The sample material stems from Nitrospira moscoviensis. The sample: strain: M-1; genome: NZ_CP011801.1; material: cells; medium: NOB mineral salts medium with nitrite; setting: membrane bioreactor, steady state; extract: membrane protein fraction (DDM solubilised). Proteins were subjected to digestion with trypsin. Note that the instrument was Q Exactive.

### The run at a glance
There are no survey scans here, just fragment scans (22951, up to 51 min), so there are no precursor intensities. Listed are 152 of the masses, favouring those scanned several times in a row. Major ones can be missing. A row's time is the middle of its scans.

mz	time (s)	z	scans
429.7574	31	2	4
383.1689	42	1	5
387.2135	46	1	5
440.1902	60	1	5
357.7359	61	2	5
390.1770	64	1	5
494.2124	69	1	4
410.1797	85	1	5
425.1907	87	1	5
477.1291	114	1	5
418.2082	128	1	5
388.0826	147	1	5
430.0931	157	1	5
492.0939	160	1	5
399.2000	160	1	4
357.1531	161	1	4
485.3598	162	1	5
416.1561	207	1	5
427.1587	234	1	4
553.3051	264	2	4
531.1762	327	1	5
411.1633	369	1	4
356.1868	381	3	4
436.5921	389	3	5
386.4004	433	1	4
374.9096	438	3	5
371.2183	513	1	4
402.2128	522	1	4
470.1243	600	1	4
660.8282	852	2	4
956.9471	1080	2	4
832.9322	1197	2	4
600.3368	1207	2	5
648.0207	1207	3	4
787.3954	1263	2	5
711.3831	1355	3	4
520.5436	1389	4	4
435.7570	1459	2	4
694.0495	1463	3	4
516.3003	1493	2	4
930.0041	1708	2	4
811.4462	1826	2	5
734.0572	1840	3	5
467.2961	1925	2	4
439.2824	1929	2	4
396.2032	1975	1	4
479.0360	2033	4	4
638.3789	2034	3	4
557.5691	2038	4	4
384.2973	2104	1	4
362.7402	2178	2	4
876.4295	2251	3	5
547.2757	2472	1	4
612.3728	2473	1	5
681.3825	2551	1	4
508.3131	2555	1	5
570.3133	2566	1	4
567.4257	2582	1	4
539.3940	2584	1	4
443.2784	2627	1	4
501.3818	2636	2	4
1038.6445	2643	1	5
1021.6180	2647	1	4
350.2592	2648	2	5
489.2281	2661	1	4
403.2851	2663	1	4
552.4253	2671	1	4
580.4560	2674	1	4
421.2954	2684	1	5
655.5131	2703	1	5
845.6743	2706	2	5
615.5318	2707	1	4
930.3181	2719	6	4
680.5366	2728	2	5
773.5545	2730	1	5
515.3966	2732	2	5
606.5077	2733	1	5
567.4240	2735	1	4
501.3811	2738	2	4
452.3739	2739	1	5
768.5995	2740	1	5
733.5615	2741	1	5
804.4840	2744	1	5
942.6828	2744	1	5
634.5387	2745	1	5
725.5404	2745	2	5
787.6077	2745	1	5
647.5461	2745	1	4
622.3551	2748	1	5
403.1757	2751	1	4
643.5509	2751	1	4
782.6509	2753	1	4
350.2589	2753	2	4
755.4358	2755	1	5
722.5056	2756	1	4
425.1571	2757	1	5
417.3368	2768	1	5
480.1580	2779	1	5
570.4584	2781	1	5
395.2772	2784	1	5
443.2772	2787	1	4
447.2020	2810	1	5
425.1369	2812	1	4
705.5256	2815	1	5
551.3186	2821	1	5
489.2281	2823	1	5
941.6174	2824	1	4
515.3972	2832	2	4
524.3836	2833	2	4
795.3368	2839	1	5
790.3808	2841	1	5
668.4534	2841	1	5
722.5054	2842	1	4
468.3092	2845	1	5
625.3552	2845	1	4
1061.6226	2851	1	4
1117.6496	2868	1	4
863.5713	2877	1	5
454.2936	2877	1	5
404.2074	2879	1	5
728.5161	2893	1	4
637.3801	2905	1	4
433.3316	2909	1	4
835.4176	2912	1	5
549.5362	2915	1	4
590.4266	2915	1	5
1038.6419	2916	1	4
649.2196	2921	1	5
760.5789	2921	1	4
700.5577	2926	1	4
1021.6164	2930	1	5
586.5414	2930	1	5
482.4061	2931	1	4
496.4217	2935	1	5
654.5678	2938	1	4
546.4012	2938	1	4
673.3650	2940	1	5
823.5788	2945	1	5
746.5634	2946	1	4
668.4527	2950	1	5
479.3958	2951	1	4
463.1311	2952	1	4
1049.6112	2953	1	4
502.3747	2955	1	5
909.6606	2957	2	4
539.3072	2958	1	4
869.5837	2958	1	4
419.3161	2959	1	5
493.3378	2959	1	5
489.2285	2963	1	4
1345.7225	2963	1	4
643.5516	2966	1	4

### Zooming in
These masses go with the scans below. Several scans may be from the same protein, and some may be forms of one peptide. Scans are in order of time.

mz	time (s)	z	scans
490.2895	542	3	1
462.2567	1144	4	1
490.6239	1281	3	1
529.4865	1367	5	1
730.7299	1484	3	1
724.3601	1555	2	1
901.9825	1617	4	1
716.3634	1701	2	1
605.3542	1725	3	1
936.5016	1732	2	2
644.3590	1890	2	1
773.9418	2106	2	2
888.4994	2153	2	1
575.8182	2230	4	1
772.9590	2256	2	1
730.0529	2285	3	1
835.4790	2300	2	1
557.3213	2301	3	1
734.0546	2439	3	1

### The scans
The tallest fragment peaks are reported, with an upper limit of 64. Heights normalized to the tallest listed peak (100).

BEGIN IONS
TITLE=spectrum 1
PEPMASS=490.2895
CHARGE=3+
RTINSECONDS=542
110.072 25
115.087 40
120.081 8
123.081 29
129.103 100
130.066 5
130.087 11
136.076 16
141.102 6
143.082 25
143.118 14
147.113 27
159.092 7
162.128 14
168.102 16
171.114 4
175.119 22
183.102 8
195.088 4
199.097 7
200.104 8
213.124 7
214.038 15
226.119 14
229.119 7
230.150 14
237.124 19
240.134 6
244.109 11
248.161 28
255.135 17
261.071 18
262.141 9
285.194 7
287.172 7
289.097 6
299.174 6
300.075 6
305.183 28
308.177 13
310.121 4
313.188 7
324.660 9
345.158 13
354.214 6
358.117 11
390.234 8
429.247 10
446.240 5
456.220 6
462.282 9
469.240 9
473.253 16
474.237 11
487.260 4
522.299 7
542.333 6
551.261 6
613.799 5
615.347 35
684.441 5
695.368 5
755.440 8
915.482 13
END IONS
Proposed peptide: AAGIIKGSGVPQKDK [99%]
Fragment assignments: 115.09 is a2 | 129.10 is y1-H2O | 130.09 is y1-NH3 | 143.08 is b2 | 147.11 is y1 | 200.10 is b3 | 262.14 is y2 | 285.19 is a4 | 299.17 is y5-H2O^2 | 308.18 is y5^2 | 313.19 is b4 | 354.21 is int(PQK) | 390.23 is y3 | 469.24 is int(PQKD) | 522.30 is y10^2 | 615.35 is y5 | 755.44 is b9 | 915.48 is y9

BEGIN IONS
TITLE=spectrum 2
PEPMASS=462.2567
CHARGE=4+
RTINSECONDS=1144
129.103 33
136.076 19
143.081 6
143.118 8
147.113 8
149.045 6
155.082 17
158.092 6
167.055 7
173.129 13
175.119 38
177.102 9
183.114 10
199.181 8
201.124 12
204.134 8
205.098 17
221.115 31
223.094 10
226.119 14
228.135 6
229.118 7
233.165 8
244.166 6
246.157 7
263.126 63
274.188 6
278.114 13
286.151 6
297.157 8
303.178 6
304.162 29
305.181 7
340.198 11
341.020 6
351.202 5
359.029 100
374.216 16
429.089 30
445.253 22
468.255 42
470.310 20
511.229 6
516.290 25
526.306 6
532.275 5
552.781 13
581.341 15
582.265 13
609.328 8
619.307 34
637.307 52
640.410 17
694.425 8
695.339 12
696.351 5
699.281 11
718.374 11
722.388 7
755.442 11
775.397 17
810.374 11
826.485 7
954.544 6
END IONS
Proposed peptide: LRHDDPRVDLLAAAQR [99%]
Fragment assignments: 158.09 is y1-NH3 | 175.12 is y1 | 286.15 is y2-NH3 | 303.18 is y2 | 374.22 is y3 | 445.25 is y4 | 468.26 is int(DPRV) | 516.29 is y5 | 552.78 is b9^2 | 581.34 is int(PRVDL) | 609.33 is b10^2 | 637.31 is b5 | 694.43 is int(PRVDLL)

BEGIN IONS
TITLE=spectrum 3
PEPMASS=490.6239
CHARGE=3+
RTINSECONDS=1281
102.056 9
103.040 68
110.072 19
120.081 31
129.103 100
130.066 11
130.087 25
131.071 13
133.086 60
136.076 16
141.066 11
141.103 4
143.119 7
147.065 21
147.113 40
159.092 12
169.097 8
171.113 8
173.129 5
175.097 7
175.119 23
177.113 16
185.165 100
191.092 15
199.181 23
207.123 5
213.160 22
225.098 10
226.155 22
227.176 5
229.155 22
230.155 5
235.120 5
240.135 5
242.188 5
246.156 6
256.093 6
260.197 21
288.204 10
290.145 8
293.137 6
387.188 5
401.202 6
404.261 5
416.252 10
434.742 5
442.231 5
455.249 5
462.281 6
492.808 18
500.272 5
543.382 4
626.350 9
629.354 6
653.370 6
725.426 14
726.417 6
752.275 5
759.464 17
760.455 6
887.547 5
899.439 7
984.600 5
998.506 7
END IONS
Proposed peptide: VIGTDPKTDLAVIK [99%]
Fragment assignments: 129.10 is y1-H2O | 130.09 is y1-NH3 | 147.11 is y1 | 185.17 is a2 | 213.16 is b2 | 242.19 is a3 | 260.20 is y2 | 387.19 is int(IGTD) | 401.20 is int(TDLA) | 442.23 is int(TDPK) | 492.81 is y9^2 | 543.38 is y5 | 626.35 is int(PKTDLA) | 629.35 is y12^2 | 653.37 is b13-H2O^2 | 759.46 is y7 | 887.55 is y8 | 984.60 is y9

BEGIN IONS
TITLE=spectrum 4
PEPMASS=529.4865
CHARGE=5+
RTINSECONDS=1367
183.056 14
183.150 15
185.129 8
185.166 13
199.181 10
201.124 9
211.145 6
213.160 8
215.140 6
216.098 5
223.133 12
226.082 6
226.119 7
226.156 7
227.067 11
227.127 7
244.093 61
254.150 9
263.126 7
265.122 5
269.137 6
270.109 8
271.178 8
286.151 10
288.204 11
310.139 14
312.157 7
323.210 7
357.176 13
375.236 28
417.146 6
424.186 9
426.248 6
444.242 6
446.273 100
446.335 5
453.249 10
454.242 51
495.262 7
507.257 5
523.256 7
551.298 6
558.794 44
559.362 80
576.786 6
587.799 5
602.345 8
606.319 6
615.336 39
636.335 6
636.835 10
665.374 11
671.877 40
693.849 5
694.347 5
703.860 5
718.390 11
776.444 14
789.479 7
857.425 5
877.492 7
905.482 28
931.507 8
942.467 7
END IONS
Proposed peptide: REPAPPKEPGDM[Oxidation]IKPPDNVLASLR [90%]
Fragment assignments: 270.11 is int(PGD) | 271.18 is y2-NH3 | 286.15 is b2 | 288.20 is y2 | 310.14 is int(PPD) | 323.21 is int(PPK) | 375.24 is y3 | 417.15 is int(PGDM[Oxidation]) | 424.19 is int(PPDN) | 426.25 is a4 | 444.24 is b8-H2O^2 | 446.27 is y4 | 453.25 is b8^2 | 454.24 is b4 | 523.26 is int(PPDNV) | 551.30 is b5 | 559.36 is y5 | 587.80 is b11^2 | 636.34 is int(PPDNVL) | 776.44 is b7 | 877.49 is a8 | 905.48 is b8

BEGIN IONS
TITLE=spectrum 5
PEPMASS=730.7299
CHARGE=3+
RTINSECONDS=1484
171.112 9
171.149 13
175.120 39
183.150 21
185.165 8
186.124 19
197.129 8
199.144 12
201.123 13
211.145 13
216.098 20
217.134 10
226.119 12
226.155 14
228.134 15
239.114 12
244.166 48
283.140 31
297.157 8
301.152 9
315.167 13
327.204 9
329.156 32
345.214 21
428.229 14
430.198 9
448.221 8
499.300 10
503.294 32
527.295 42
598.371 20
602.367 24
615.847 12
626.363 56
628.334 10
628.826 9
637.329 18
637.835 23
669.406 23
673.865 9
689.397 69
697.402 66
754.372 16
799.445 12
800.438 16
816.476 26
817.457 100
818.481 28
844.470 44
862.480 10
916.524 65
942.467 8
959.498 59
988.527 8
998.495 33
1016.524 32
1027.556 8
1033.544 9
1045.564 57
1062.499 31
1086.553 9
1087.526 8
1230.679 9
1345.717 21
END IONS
Proposed peptide: RGDVVVAFN[Deamidated]GKEVQSVSQLR at M+1 [90%]
Fragment assignments: 171.11 is int(VA) | 171.15 is int(VV-CO) | 175.12 is y1 | 186.12 is int(GK) | 199.14 is int(VV) | 216.10 is int(QS) | 228.13 is int(VQ) | 297.16 is int(GKE-H2O) | 301.15 is int(N[Deamidated]GK) | 315.17 is int(GKE) | 329.16 is b3 | 428.23 is b4 | 430.20 is int(N[Deamidated]GKE) | 448.22 is int(FN[Deamidated]GK) | 499.30 is a5 | 503.29 is y4 | 527.30 is b5 | 598.37 is a6 | 602.37 is y5 | 615.85 is y11^2 | 626.36 is b6 | 628.33 is b12-H2O^2 | 628.83 is b12-NH3^2 | 637.33 is b12^2 | 637.84 is b12^2 iso1 | 669.41 is a7 | 689.40 is y6 | 697.40 is b7 | 799.45 is y7-H2O | 800.44 is y7-NH3 | 816.48 is a8 | 817.46 is y7 | 844.47 is b8 | 916.52 is y8 | 942.47 is b9-NH3 | 959.50 is b9 | 988.53 is y18^2 | 998.50 is b10-H2O | 1016.52 is b10 | 1027.56 is y9-H2O | 1045.56 is y9 | 1230.68 is y11 | 1345.72 is y12

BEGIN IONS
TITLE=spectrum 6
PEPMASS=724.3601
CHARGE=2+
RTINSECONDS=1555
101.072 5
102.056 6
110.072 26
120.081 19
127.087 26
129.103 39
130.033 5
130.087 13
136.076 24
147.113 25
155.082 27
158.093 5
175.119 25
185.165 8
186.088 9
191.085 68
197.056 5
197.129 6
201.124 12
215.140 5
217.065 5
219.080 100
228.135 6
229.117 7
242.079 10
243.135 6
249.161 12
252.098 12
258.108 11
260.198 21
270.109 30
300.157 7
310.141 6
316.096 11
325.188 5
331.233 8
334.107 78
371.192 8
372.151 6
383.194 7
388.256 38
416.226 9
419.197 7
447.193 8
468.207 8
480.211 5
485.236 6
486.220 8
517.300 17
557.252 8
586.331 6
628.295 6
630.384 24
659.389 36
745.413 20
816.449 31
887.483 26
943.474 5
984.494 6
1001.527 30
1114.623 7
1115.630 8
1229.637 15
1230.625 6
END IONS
Proposed peptide: M[Oxidation]ADLNAADLEGAIK [99%]
Fragment assignments: 102.06 is imm E | 129.10 is y1-H2O | 130.09 is y1-NH3 | 147.11 is y1 | 155.08 is b2-CH4SO | 158.09 is int(NA-CO) | 186.09 is int(NA) | 191.09 is a2 | 201.12 is int(DL-CO) | 215.14 is int(LE-CO) | 219.08 is b2 | 228.14 is int(LN) | 229.12 is int(DL) | 243.14 is int(LE) | 258.11 is int(AAD) | 260.20 is y2 | 270.11 is b3-CH4SO | 300.16 is int(ADL) | 316.10 is b3-H2O | 331.23 is y3 | 334.11 is b3 | 371.19 is int(AADL) | 372.15 is int(NAAD) | 383.19 is b4-CH4SO | 388.26 is y4 | 419.20 is a4 | 447.19 is b4 | 517.30 is y5 | 630.38 is y6 | 745.41 is y7 | 816.45 is y8 | 887.48 is y9 | 984.49 is y10-NH3 | 1001.53 is y10 | 1229.64 is y12

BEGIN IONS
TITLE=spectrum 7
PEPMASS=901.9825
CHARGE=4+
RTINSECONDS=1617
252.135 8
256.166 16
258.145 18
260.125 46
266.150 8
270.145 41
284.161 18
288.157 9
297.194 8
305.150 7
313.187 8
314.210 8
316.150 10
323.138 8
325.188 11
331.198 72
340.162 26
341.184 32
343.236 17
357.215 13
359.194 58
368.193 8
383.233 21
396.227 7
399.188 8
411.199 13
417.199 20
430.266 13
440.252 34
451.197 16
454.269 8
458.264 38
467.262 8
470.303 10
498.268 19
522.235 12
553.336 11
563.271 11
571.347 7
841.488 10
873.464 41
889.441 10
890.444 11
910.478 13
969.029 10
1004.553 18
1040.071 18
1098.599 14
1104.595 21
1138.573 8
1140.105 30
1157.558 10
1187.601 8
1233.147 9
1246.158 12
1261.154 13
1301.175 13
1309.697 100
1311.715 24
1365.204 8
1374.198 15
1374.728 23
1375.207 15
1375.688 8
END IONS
Proposed peptide: TTGVVITSVEPGGQAEAAGLQRGDVIQEVNREPVK [90%]
Fragment assignments: 256.17 is int(GVV) | 258.15 is int(TGV) | 260.13 is b3 | 270.15 is int(TSV-H2O) | 288.16 is int(TSV) | 313.19 is int(AAGL) | 314.21 is int(VIT) | 316.15 is int(SVE) | 331.20 is a4 | 340.16 is int(PGGQ) | 341.18 is b4-H2O | 343.24 is y3 | 357.22 is int(TGVV) | 359.19 is b4 | 411.20 is int(PGGQA) | 417.20 is int(TSVE) | 430.27 is a5 | 440.25 is b5-H2O | 454.27 is y4-H2O | 458.26 is b5 | 553.34 is b6-H2O | 571.35 is b6 | 841.49 is y7 | 873.46 is y25^3 | 969.03 is y17^2 | 1004.55 is y18^2 | 1040.07 is y19^2 | 1098.60 is y9 | 1104.60 is y20^2 | 1140.11 is y21^2 | 1261.15 is y24^2 | 1301.18 is y25-NH3^2 | 1309.70 is y25^2 | 1365.20 is y26-H2O^2 | 1374.20 is y26^2

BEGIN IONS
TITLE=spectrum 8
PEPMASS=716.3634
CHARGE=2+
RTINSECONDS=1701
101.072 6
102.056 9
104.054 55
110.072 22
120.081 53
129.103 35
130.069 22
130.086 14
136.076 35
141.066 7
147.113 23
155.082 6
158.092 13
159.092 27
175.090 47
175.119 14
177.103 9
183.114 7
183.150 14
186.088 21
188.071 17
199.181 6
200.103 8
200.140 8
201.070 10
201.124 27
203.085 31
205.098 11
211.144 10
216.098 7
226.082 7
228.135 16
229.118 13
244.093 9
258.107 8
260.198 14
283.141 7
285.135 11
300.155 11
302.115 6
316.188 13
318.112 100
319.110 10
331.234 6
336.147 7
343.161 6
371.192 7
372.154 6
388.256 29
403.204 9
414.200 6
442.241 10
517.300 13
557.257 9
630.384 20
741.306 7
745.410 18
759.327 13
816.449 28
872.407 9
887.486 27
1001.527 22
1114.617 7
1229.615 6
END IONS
Compared with scan 6, this peptide measures about 15.99 Da lighter. The peaks in common include scan 6's y3, y4, y5, y6, y7, y8, y9 and y10. Shifted by that mass: scan 6's b2 to 203.09, b3 to 318.11.
Proposed peptide: MADLNAADLEGAIK [99%]
Fragment assignments: 102.06 is imm E | 104.05 is imm M | 129.10 is y1-H2O | 130.09 is y1-NH3 | 147.11 is y1 | 158.09 is int(NA-CO) | 175.09 is a2 | 186.09 is int(NA) | 200.14 is int(LN-CO) | 201.12 is int(DL-CO) | 203.09 is b2 | 228.14 is int(LN) | 229.12 is int(DL) | 258.11 is int(AAD) | 260.20 is y2 | 300.16 is int(ADL) | 318.11 is b3 | 331.23 is y3 | 343.16 is int(DLN) | 371.19 is int(AADL) | 372.15 is int(NAAD) | 388.26 is y4 | 414.20 is int(ADLN) | 517.30 is y5 | 630.38 is y6 | 745.41 is y7 | 816.45 is y8 | 887.49 is y9 | 1001.53 is y10 | 1114.62 is y11

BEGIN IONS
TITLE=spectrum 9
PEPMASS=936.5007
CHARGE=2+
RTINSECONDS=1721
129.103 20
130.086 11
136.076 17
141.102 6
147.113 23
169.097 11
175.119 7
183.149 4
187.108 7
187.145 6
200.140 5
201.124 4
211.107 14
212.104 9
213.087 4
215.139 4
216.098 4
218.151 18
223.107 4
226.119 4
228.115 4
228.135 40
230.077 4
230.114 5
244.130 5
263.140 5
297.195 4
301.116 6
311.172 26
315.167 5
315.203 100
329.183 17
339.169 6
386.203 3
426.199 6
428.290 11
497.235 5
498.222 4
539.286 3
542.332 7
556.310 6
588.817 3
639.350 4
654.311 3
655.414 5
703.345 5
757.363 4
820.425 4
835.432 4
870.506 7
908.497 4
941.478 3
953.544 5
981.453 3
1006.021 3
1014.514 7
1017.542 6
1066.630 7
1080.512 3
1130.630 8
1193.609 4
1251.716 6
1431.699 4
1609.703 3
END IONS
Proposed peptide: VQTLDNALM[Oxidation]SQLNIPAK [99%]
Fragment assignments: 129.10 is y1-H2O | 130.09 is y1-NH3 | 141.10 is int(PA-CO) | 147.11 is y1 | 169.10 is int(PA) | 187.15 is int(TL-CO) | 200.14 is a2 | 201.12 is y2-NH3 | 211.11 is b2-NH3 | 212.10 is int(QT-H2O) | 215.14 is int(TL) | 216.10 is int(SQ) | 218.15 is y2 | 228.14 is b2 | 230.08 is int(DN) | 230.11 is int(QT) | 297.20 is y3-H2O | 301.12 is int(DNA) | 311.17 is b3-H2O | 315.20 is y3 | 329.18 is b3 | 428.29 is y4 | 539.29 is b5-H2O | 542.33 is y5 | 654.31 is b6-NH3 | 655.41 is y6 | 870.51 is y8 | 953.54 is y9-CH4SO | 1017.54 is y9 | 1066.63 is y10-CH4SO | 1130.63 is y10 | 1251.72 is y12-CH4SO

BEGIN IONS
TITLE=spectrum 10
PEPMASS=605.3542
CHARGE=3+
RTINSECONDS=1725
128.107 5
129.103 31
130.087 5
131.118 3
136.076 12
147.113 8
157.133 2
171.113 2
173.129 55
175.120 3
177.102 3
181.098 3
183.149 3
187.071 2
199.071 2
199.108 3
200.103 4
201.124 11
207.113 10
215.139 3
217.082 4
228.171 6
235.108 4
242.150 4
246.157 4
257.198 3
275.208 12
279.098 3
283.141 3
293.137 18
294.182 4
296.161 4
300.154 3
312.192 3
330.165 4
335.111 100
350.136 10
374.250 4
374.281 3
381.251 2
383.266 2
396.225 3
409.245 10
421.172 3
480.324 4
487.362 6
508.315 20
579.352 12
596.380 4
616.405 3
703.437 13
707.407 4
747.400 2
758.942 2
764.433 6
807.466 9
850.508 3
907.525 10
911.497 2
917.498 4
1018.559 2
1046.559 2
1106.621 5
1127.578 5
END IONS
Proposed peptide: TVPPTLVAQGFSEIVKK [99%]
Fragment assignments: 129.10 is y1-H2O | 130.09 is y1-NH3 | 147.11 is y1 | 173.13 is a2 | 201.12 is b2 | 257.20 is y2-H2O | 275.21 is y2 | 294.18 is int(VPP) | 296.16 is int(PPT) | 312.19 is int(PTL) | 330.17 is int(SEI) | 374.28 is y3 | 409.25 is int(PPTL) | 421.17 is int(GFSE) | 487.36 is y4 | 508.32 is int(PPTLV) | 579.35 is int(PPTLVA) | 616.41 is y5 | 703.44 is y6 | 758.94 is y14^2 | 807.47 is y15^2 | 850.51 is y7 | 907.53 is b9 | 1018.56 is y9-NH3 | 1106.62 is y10

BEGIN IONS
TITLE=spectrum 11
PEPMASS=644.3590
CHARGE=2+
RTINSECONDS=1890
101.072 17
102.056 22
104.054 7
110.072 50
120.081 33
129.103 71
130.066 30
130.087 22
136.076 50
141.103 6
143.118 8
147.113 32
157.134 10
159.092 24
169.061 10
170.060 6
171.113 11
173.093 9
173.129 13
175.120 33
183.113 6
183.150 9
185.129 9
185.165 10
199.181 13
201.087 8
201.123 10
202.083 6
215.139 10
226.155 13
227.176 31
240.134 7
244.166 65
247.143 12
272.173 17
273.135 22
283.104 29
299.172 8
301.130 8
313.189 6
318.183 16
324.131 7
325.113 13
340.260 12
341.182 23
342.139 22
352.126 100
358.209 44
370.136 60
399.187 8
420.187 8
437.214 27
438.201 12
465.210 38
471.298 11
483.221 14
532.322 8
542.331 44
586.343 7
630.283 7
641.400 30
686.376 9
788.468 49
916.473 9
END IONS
Proposed peptide: QGNSLFVAINPK [99%]
Fragment assignments: 101.07 is a1 | 120.08 is imm F | 129.10 is y1-H2O | 130.09 is y1-NH3 | 147.11 is y1 | 169.06 is b2-NH3 | 226.16 is y2-H2O | 244.17 is y2 | 283.10 is b3-NH3 | 299.17 is int(AIN) | 318.18 is int(FVA) | 341.18 is y3-NH3 | 358.21 is y3 | 370.14 is b4-NH3 | 471.30 is y4 | 483.22 is b5-NH3 | 542.33 is y5 | 641.40 is y6 | 788.47 is y7

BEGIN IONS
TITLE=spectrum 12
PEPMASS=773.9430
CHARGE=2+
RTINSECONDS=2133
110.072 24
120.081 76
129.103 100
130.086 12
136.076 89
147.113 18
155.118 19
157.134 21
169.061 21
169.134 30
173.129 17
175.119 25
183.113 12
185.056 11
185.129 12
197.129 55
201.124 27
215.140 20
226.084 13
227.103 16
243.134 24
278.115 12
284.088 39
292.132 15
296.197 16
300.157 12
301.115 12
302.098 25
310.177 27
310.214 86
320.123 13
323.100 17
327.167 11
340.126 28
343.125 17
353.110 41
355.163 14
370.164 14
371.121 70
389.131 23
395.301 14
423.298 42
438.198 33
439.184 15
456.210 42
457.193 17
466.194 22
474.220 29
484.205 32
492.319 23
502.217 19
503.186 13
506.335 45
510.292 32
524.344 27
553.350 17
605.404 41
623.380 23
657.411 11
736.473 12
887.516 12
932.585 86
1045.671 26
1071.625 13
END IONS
Proposed peptide: EGDSIIPVIITVYK [99%]
Fragment assignments: 129.10 is y1-H2O | 130.09 is y1-NH3 | 136.08 is imm Y | 147.11 is y1 | 169.06 is b2-H2O | 284.09 is b3-H2O | 302.10 is b3 | 310.18 is y2 | 310.21 is int(IPV) | 371.12 is b4-H2O | 389.13 is b4 | 423.30 is int(IIPV) | 474.22 is a5 | 484.21 is b5-H2O | 502.22 is b5 | 510.29 is y4 | 524.34 is int(PVIIT) | 623.38 is y5 | 736.47 is y6 | 932.59 is y8 | 1045.67 is y9

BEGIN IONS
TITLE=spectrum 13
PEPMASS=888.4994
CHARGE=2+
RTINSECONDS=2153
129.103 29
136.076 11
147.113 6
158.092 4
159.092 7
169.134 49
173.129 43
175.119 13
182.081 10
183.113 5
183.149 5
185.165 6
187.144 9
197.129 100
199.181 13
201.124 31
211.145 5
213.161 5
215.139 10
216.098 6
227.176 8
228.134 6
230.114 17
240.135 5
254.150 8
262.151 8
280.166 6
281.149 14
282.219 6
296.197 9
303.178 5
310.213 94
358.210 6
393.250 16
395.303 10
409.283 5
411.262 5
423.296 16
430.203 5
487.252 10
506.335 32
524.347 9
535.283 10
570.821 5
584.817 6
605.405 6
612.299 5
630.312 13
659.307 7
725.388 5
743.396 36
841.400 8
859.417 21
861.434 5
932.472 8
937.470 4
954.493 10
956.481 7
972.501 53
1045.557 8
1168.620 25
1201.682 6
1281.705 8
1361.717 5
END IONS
Proposed peptide: TQKEGDSIIPVIITVY [99%]
Fragment assignments: 136.08 is imm Y | 182.08 is y1 | 230.11 is b2 | 281.15 is y2 | 310.21 is int(IPV) | 358.21 is b3 | 411.26 is int(SIIP) | 423.30 is int(IIPV) | 487.25 is b4 | 524.35 is int(PVIIT) | 535.28 is b10^2 | 584.82 is b11^2 | 659.31 is b6 | 841.40 is b8-H2O | 859.42 is b8 | 954.49 is b9-H2O | 972.50 is b9 | 1168.62 is b11 | 1281.71 is b12

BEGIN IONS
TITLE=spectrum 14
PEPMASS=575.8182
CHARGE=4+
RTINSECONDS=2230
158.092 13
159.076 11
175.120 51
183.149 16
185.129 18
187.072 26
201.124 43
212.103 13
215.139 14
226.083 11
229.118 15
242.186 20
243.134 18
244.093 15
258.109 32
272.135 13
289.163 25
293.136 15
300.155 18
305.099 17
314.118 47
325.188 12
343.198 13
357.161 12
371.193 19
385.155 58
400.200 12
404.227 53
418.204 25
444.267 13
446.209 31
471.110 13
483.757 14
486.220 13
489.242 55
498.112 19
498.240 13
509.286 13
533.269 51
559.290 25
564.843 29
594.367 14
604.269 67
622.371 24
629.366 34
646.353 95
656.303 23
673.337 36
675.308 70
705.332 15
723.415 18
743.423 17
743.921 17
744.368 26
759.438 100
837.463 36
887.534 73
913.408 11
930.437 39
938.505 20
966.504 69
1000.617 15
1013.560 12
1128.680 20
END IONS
Proposed peptide: KMADLNAADLEGAIKIIEGTAR [90%]
Fragment assignments: 158.09 is y1-NH3 | 159.08 is int(GT) | 175.12 is y1 | 185.13 is int(AI) | 187.07 is int(AD) | 201.12 is int(DL-CO) | 215.14 is int(LE-CO) | 229.12 is int(DL) | 242.19 is int(IK) | 243.13 is int(LE) | 258.11 is int(AAD) | 300.16 is int(ADL) | 371.19 is int(AADL) | 404.23 is y4 | 444.27 is y8^2 | 446.21 is b4 | 533.27 is y5 | 559.29 is b5 | 564.84 is y11^2 | 629.37 is y12^2 | 646.35 is y6 | 656.30 is b6-NH3 | 673.34 is b6 | 743.42 is y14^2 | 743.92 is y14^2 iso1 | 744.37 is b7 | 759.44 is y7 | 887.53 is y8 | 913.41 is b9-NH3 | 930.44 is b9 | 1000.62 is y9 | 1128.68 is y11

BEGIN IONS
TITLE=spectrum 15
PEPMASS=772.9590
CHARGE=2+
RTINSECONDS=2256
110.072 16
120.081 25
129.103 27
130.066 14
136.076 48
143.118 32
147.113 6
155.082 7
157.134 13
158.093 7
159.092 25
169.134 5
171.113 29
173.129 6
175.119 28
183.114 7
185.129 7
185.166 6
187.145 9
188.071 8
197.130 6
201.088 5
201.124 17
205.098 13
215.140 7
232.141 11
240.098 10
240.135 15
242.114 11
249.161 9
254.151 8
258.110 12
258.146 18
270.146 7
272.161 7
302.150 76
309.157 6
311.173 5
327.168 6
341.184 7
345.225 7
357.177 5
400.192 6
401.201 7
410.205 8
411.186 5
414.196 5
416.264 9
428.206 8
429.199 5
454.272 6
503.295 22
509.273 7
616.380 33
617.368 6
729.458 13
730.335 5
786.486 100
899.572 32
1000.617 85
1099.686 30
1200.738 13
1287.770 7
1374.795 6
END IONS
Proposed peptide: GLSSTVTLGIISALGR [99%]
Fragment assignments: 143.12 is a2 | 157.13 is int(AL-CO) | 158.09 is y1-NH3 | 171.11 is b2 | 173.13 is int(LS-CO) | 175.12 is y1 | 183.11 is int(LS-H2O) | 185.13 is int(AL) | 187.15 is int(TL-CO) | 197.13 is int(TL-H2O) | 201.12 is int(LS) | 215.14 is int(TL) | 232.14 is y2 | 240.14 is b3-H2O | 254.15 is int(TLG-H2O) | 258.15 is b3 | 272.16 is int(TLG) | 327.17 is b4-H2O | 345.23 is y3 | 416.26 is y4 | 503.30 is y5 | 616.38 is y6 | 729.46 is y7 | 786.49 is y8 | 899.57 is y9 | 1000.62 is y10 | 1099.69 is y11 | 1200.74 is y12 | 1287.77 is y13 | 1374.80 is y14

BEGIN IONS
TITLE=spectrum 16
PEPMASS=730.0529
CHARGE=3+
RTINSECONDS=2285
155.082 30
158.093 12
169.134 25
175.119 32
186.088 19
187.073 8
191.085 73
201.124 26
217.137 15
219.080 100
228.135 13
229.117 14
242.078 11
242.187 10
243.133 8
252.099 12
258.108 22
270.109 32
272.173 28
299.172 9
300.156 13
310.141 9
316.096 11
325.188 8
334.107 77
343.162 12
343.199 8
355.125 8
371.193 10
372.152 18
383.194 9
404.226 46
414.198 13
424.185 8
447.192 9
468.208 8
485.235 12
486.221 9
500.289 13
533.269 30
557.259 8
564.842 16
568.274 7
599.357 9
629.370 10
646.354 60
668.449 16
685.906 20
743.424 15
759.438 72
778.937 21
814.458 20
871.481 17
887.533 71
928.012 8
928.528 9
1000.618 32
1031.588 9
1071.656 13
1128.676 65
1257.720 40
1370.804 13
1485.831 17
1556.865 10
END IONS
Against scan 6, the neutral mass is about 740.43 Da heavier. Shared peaks include scan 6's b2, b3 and b4. Moved by the same mass: scan 6's y1 to 887.53 (y8 here), y2 to 1000.62 (y9 here), y3 to 1071.66 (y10 here), y4 to 1128.68 (y11 here), y5 to 1257.72 (y12 here).
Proposed peptide: M[Oxidation]ADLNAADLEGAIKIIEGTAR [99%]
Fragment assignments: 155.08 is b2-CH4SO | 158.09 is y1-NH3 | 175.12 is y1 | 186.09 is int(NA) | 187.07 is int(AD) | 191.09 is a2 | 201.12 is int(DL-CO) | 219.08 is b2 | 228.14 is int(LN) | 229.12 is int(DL) | 242.19 is int(IK) | 243.13 is int(LE) | 258.11 is int(AAD) | 270.11 is b3-CH4SO | 299.17 is int(LNA) | 300.16 is int(ADL) | 316.10 is b3-H2O | 334.11 is b3 | 343.16 is int(DLN) | 371.19 is int(AADL) | 372.15 is int(NAAD) | 383.19 is b4-CH4SO | 404.23 is y4 | 414.20 is int(ADLN) | 447.19 is b4 | 533.27 is y5 | 564.84 is y11^2 | 568.27 is b6-CH4SO | 629.37 is y12^2 | 646.35 is y6 | 685.91 is y13^2 | 743.42 is y14^2 | 759.44 is y7 | 778.94 is y15^2 | 814.46 is y16^2 | 871.48 is y17^2 | 887.53 is y8 | 928.01 is y18^2 | 1000.62 is y9 | 1071.66 is y10 | 1128.68 is y11 | 1257.72 is y12 | 1370.80 is y13 | 1485.83 is y14 | 1556.87 is y15

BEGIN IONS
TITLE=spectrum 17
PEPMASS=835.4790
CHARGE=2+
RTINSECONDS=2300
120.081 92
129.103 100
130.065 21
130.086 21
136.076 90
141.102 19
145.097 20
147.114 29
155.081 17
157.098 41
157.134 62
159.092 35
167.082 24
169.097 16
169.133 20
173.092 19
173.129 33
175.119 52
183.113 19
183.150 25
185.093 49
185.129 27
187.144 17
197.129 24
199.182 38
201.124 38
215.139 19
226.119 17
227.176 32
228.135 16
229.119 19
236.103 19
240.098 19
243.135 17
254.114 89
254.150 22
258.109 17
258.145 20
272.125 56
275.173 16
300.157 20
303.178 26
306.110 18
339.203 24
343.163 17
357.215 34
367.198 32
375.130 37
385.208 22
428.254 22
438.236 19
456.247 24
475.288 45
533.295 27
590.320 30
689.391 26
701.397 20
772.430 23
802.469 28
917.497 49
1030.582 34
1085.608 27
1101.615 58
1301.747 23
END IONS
Proposed peptide: AIPSSIALDIVDSLQK [99%]
Fragment assignments: 129.10 is y1-H2O | 130.09 is y1-NH3 | 147.11 is y1 | 157.13 is a2 | 185.13 is b2 | 254.11 is int(PSS-H2O) | 258.15 is y2-NH3 | 272.13 is int(PSS) | 275.17 is y2 | 300.16 is int(ALD) | 385.21 is int(IPSS) | 428.25 is a5 | 438.24 is b5-H2O | 456.25 is b5 | 475.29 is y4 | 590.32 is y5 | 689.39 is y6 | 802.47 is y7 | 917.50 is y8 | 1030.58 is y9 | 1101.62 is y10 | 1301.75 is y12

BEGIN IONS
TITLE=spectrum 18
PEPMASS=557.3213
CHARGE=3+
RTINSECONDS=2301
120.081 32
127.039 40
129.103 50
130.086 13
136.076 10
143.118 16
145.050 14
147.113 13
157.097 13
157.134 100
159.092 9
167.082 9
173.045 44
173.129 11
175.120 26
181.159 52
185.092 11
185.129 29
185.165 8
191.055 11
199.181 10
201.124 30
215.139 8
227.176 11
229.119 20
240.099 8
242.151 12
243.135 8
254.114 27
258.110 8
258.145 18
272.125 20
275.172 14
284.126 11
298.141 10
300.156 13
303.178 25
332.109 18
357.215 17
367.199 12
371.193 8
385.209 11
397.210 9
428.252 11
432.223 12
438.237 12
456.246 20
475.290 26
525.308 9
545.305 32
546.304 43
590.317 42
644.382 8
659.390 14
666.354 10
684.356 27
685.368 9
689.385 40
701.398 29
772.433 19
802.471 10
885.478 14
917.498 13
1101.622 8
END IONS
The same neutral mass as scan 17, at another charge and at about the same time. The peaks in common include scan 17's y1, y2, y4, y5, y6, y7, y8 and y10.
Proposed peptide: AIPSSIALDIVDSLQK [99%]
Fragment assignments: 129.10 is y1-H2O | 130.09 is y1-NH3 | 147.11 is y1 | 157.13 is a2 | 185.13 is b2 | 254.11 is int(PSS-H2O) | 258.15 is y2-NH3 | 272.13 is int(PSS) | 275.17 is y2 | 300.16 is int(ALD) | 385.21 is int(IPSS) | 428.25 is a5 | 438.24 is b5-H2O | 456.25 is b5 | 475.29 is y4 | 590.32 is y5 | 689.39 is y6 | 802.47 is y7 | 917.50 is y8 | 1101.62 is y10

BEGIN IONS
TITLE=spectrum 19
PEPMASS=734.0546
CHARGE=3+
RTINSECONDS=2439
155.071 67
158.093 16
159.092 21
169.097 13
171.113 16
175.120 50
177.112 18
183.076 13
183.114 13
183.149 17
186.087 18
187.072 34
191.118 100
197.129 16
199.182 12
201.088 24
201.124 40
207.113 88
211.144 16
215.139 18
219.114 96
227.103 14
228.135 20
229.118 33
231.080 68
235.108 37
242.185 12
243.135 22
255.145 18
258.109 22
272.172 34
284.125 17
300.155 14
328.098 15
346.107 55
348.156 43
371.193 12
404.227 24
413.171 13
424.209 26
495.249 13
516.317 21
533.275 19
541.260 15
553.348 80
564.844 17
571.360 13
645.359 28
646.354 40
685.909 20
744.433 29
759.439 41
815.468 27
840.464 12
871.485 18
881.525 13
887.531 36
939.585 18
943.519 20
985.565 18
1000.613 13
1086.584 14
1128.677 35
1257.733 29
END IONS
Compared with scan 16, this peptide measures about 12.01 Da heavier. Shared peaks include scan 16's y7, y8, y9, y11, y11^2, y12, y13^2 and y17^2. Moved by the same mass: scan 16's b2 to 231.08, b3 to 346.11.
Proposed peptide: [Formyl]-MADLNAADLEGAIKIIEGTAR [85%]
Fragment assignments: 158.09 is y1-NH3 | 175.12 is y1 | 231.08 is b2 | 258.11 is int(AAD) | 300.16 is int(ADL) | 328.10 is b3-H2O | 346.11 is b3 | 371.19 is int(AADL) | 404.23 is y4 | 533.28 is y5 | 564.84 is y11^2 | 646.35 is y6 | 685.91 is y13^2 | 759.44 is y7 | 871.49 is y17^2 | 887.53 is y8 | 1000.61 is y9 | 1128.68 is y11 | 1257.73 is y12

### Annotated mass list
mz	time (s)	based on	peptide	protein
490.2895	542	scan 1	AAGIIKGSGVPQKDK	rplK
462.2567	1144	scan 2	LRHDDPRVDLLAAAQR	dnaJ
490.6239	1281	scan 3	VIGTDPKTDLAVIK	htrA
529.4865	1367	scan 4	REPAPPKEPGDM[Oxidation]IKPPDNVLASLR	htrA
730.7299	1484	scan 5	RGDVVVAFN[Deamidated]GKEVQSVSQLR at M+1	htrA
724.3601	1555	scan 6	M[Oxidation]ADLNAADLEGAIK	rplK
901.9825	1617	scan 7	TTGVVITSVEPGGQAEAAGLQRGDVIQEVNREPVK	htrA
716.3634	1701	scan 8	MADLNAADLEGAIK	rplK
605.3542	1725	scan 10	TVPPTLVAQGFSEIVKK	htrA
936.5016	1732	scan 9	VQTLDNALM[Oxidation]SQLNIPAK	htrA
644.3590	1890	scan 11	QGNSLFVAINPK	htrA
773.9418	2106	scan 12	EGDSIIPVIITVYK	rplK
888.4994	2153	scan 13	TQKEGDSIIPVIITVY	rplK
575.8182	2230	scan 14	KMADLNAADLEGAIKIIEGTAR	rplK
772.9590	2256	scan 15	GLSSTVTLGIISALGR	htrA
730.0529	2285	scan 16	M[Oxidation]ADLNAADLEGAIKIIEGTAR	rplK
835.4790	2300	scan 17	AIPSSIALDIVDSLQK	htrA
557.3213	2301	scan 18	AIPSSIALDIVDSLQK	htrA
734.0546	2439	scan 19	[Formyl]-MADLNAADLEGAIKIIEGTAR	rplK

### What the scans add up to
- Scans 1, 6, 8, 12, 13, 14, 16 and 19: 6 peptides of Large ribosomal subunit protein uL11 (rplK, A0A0K2G9T3). These scans cover residues 46-62, 82-96 and 112-133 of its 141 residues.
- Scans 3, 4, 5, 7, 9, 10, 11, 15, 17 and 18: 9 peptides of Putative periplasmic serine endoprotease DegP-like (htrA, A0A0K2GGK4). These scans cover residues 35-51, 154-167, 198-213, 267-282, 333-352, 393-468 and 493-504 of its 504 residues.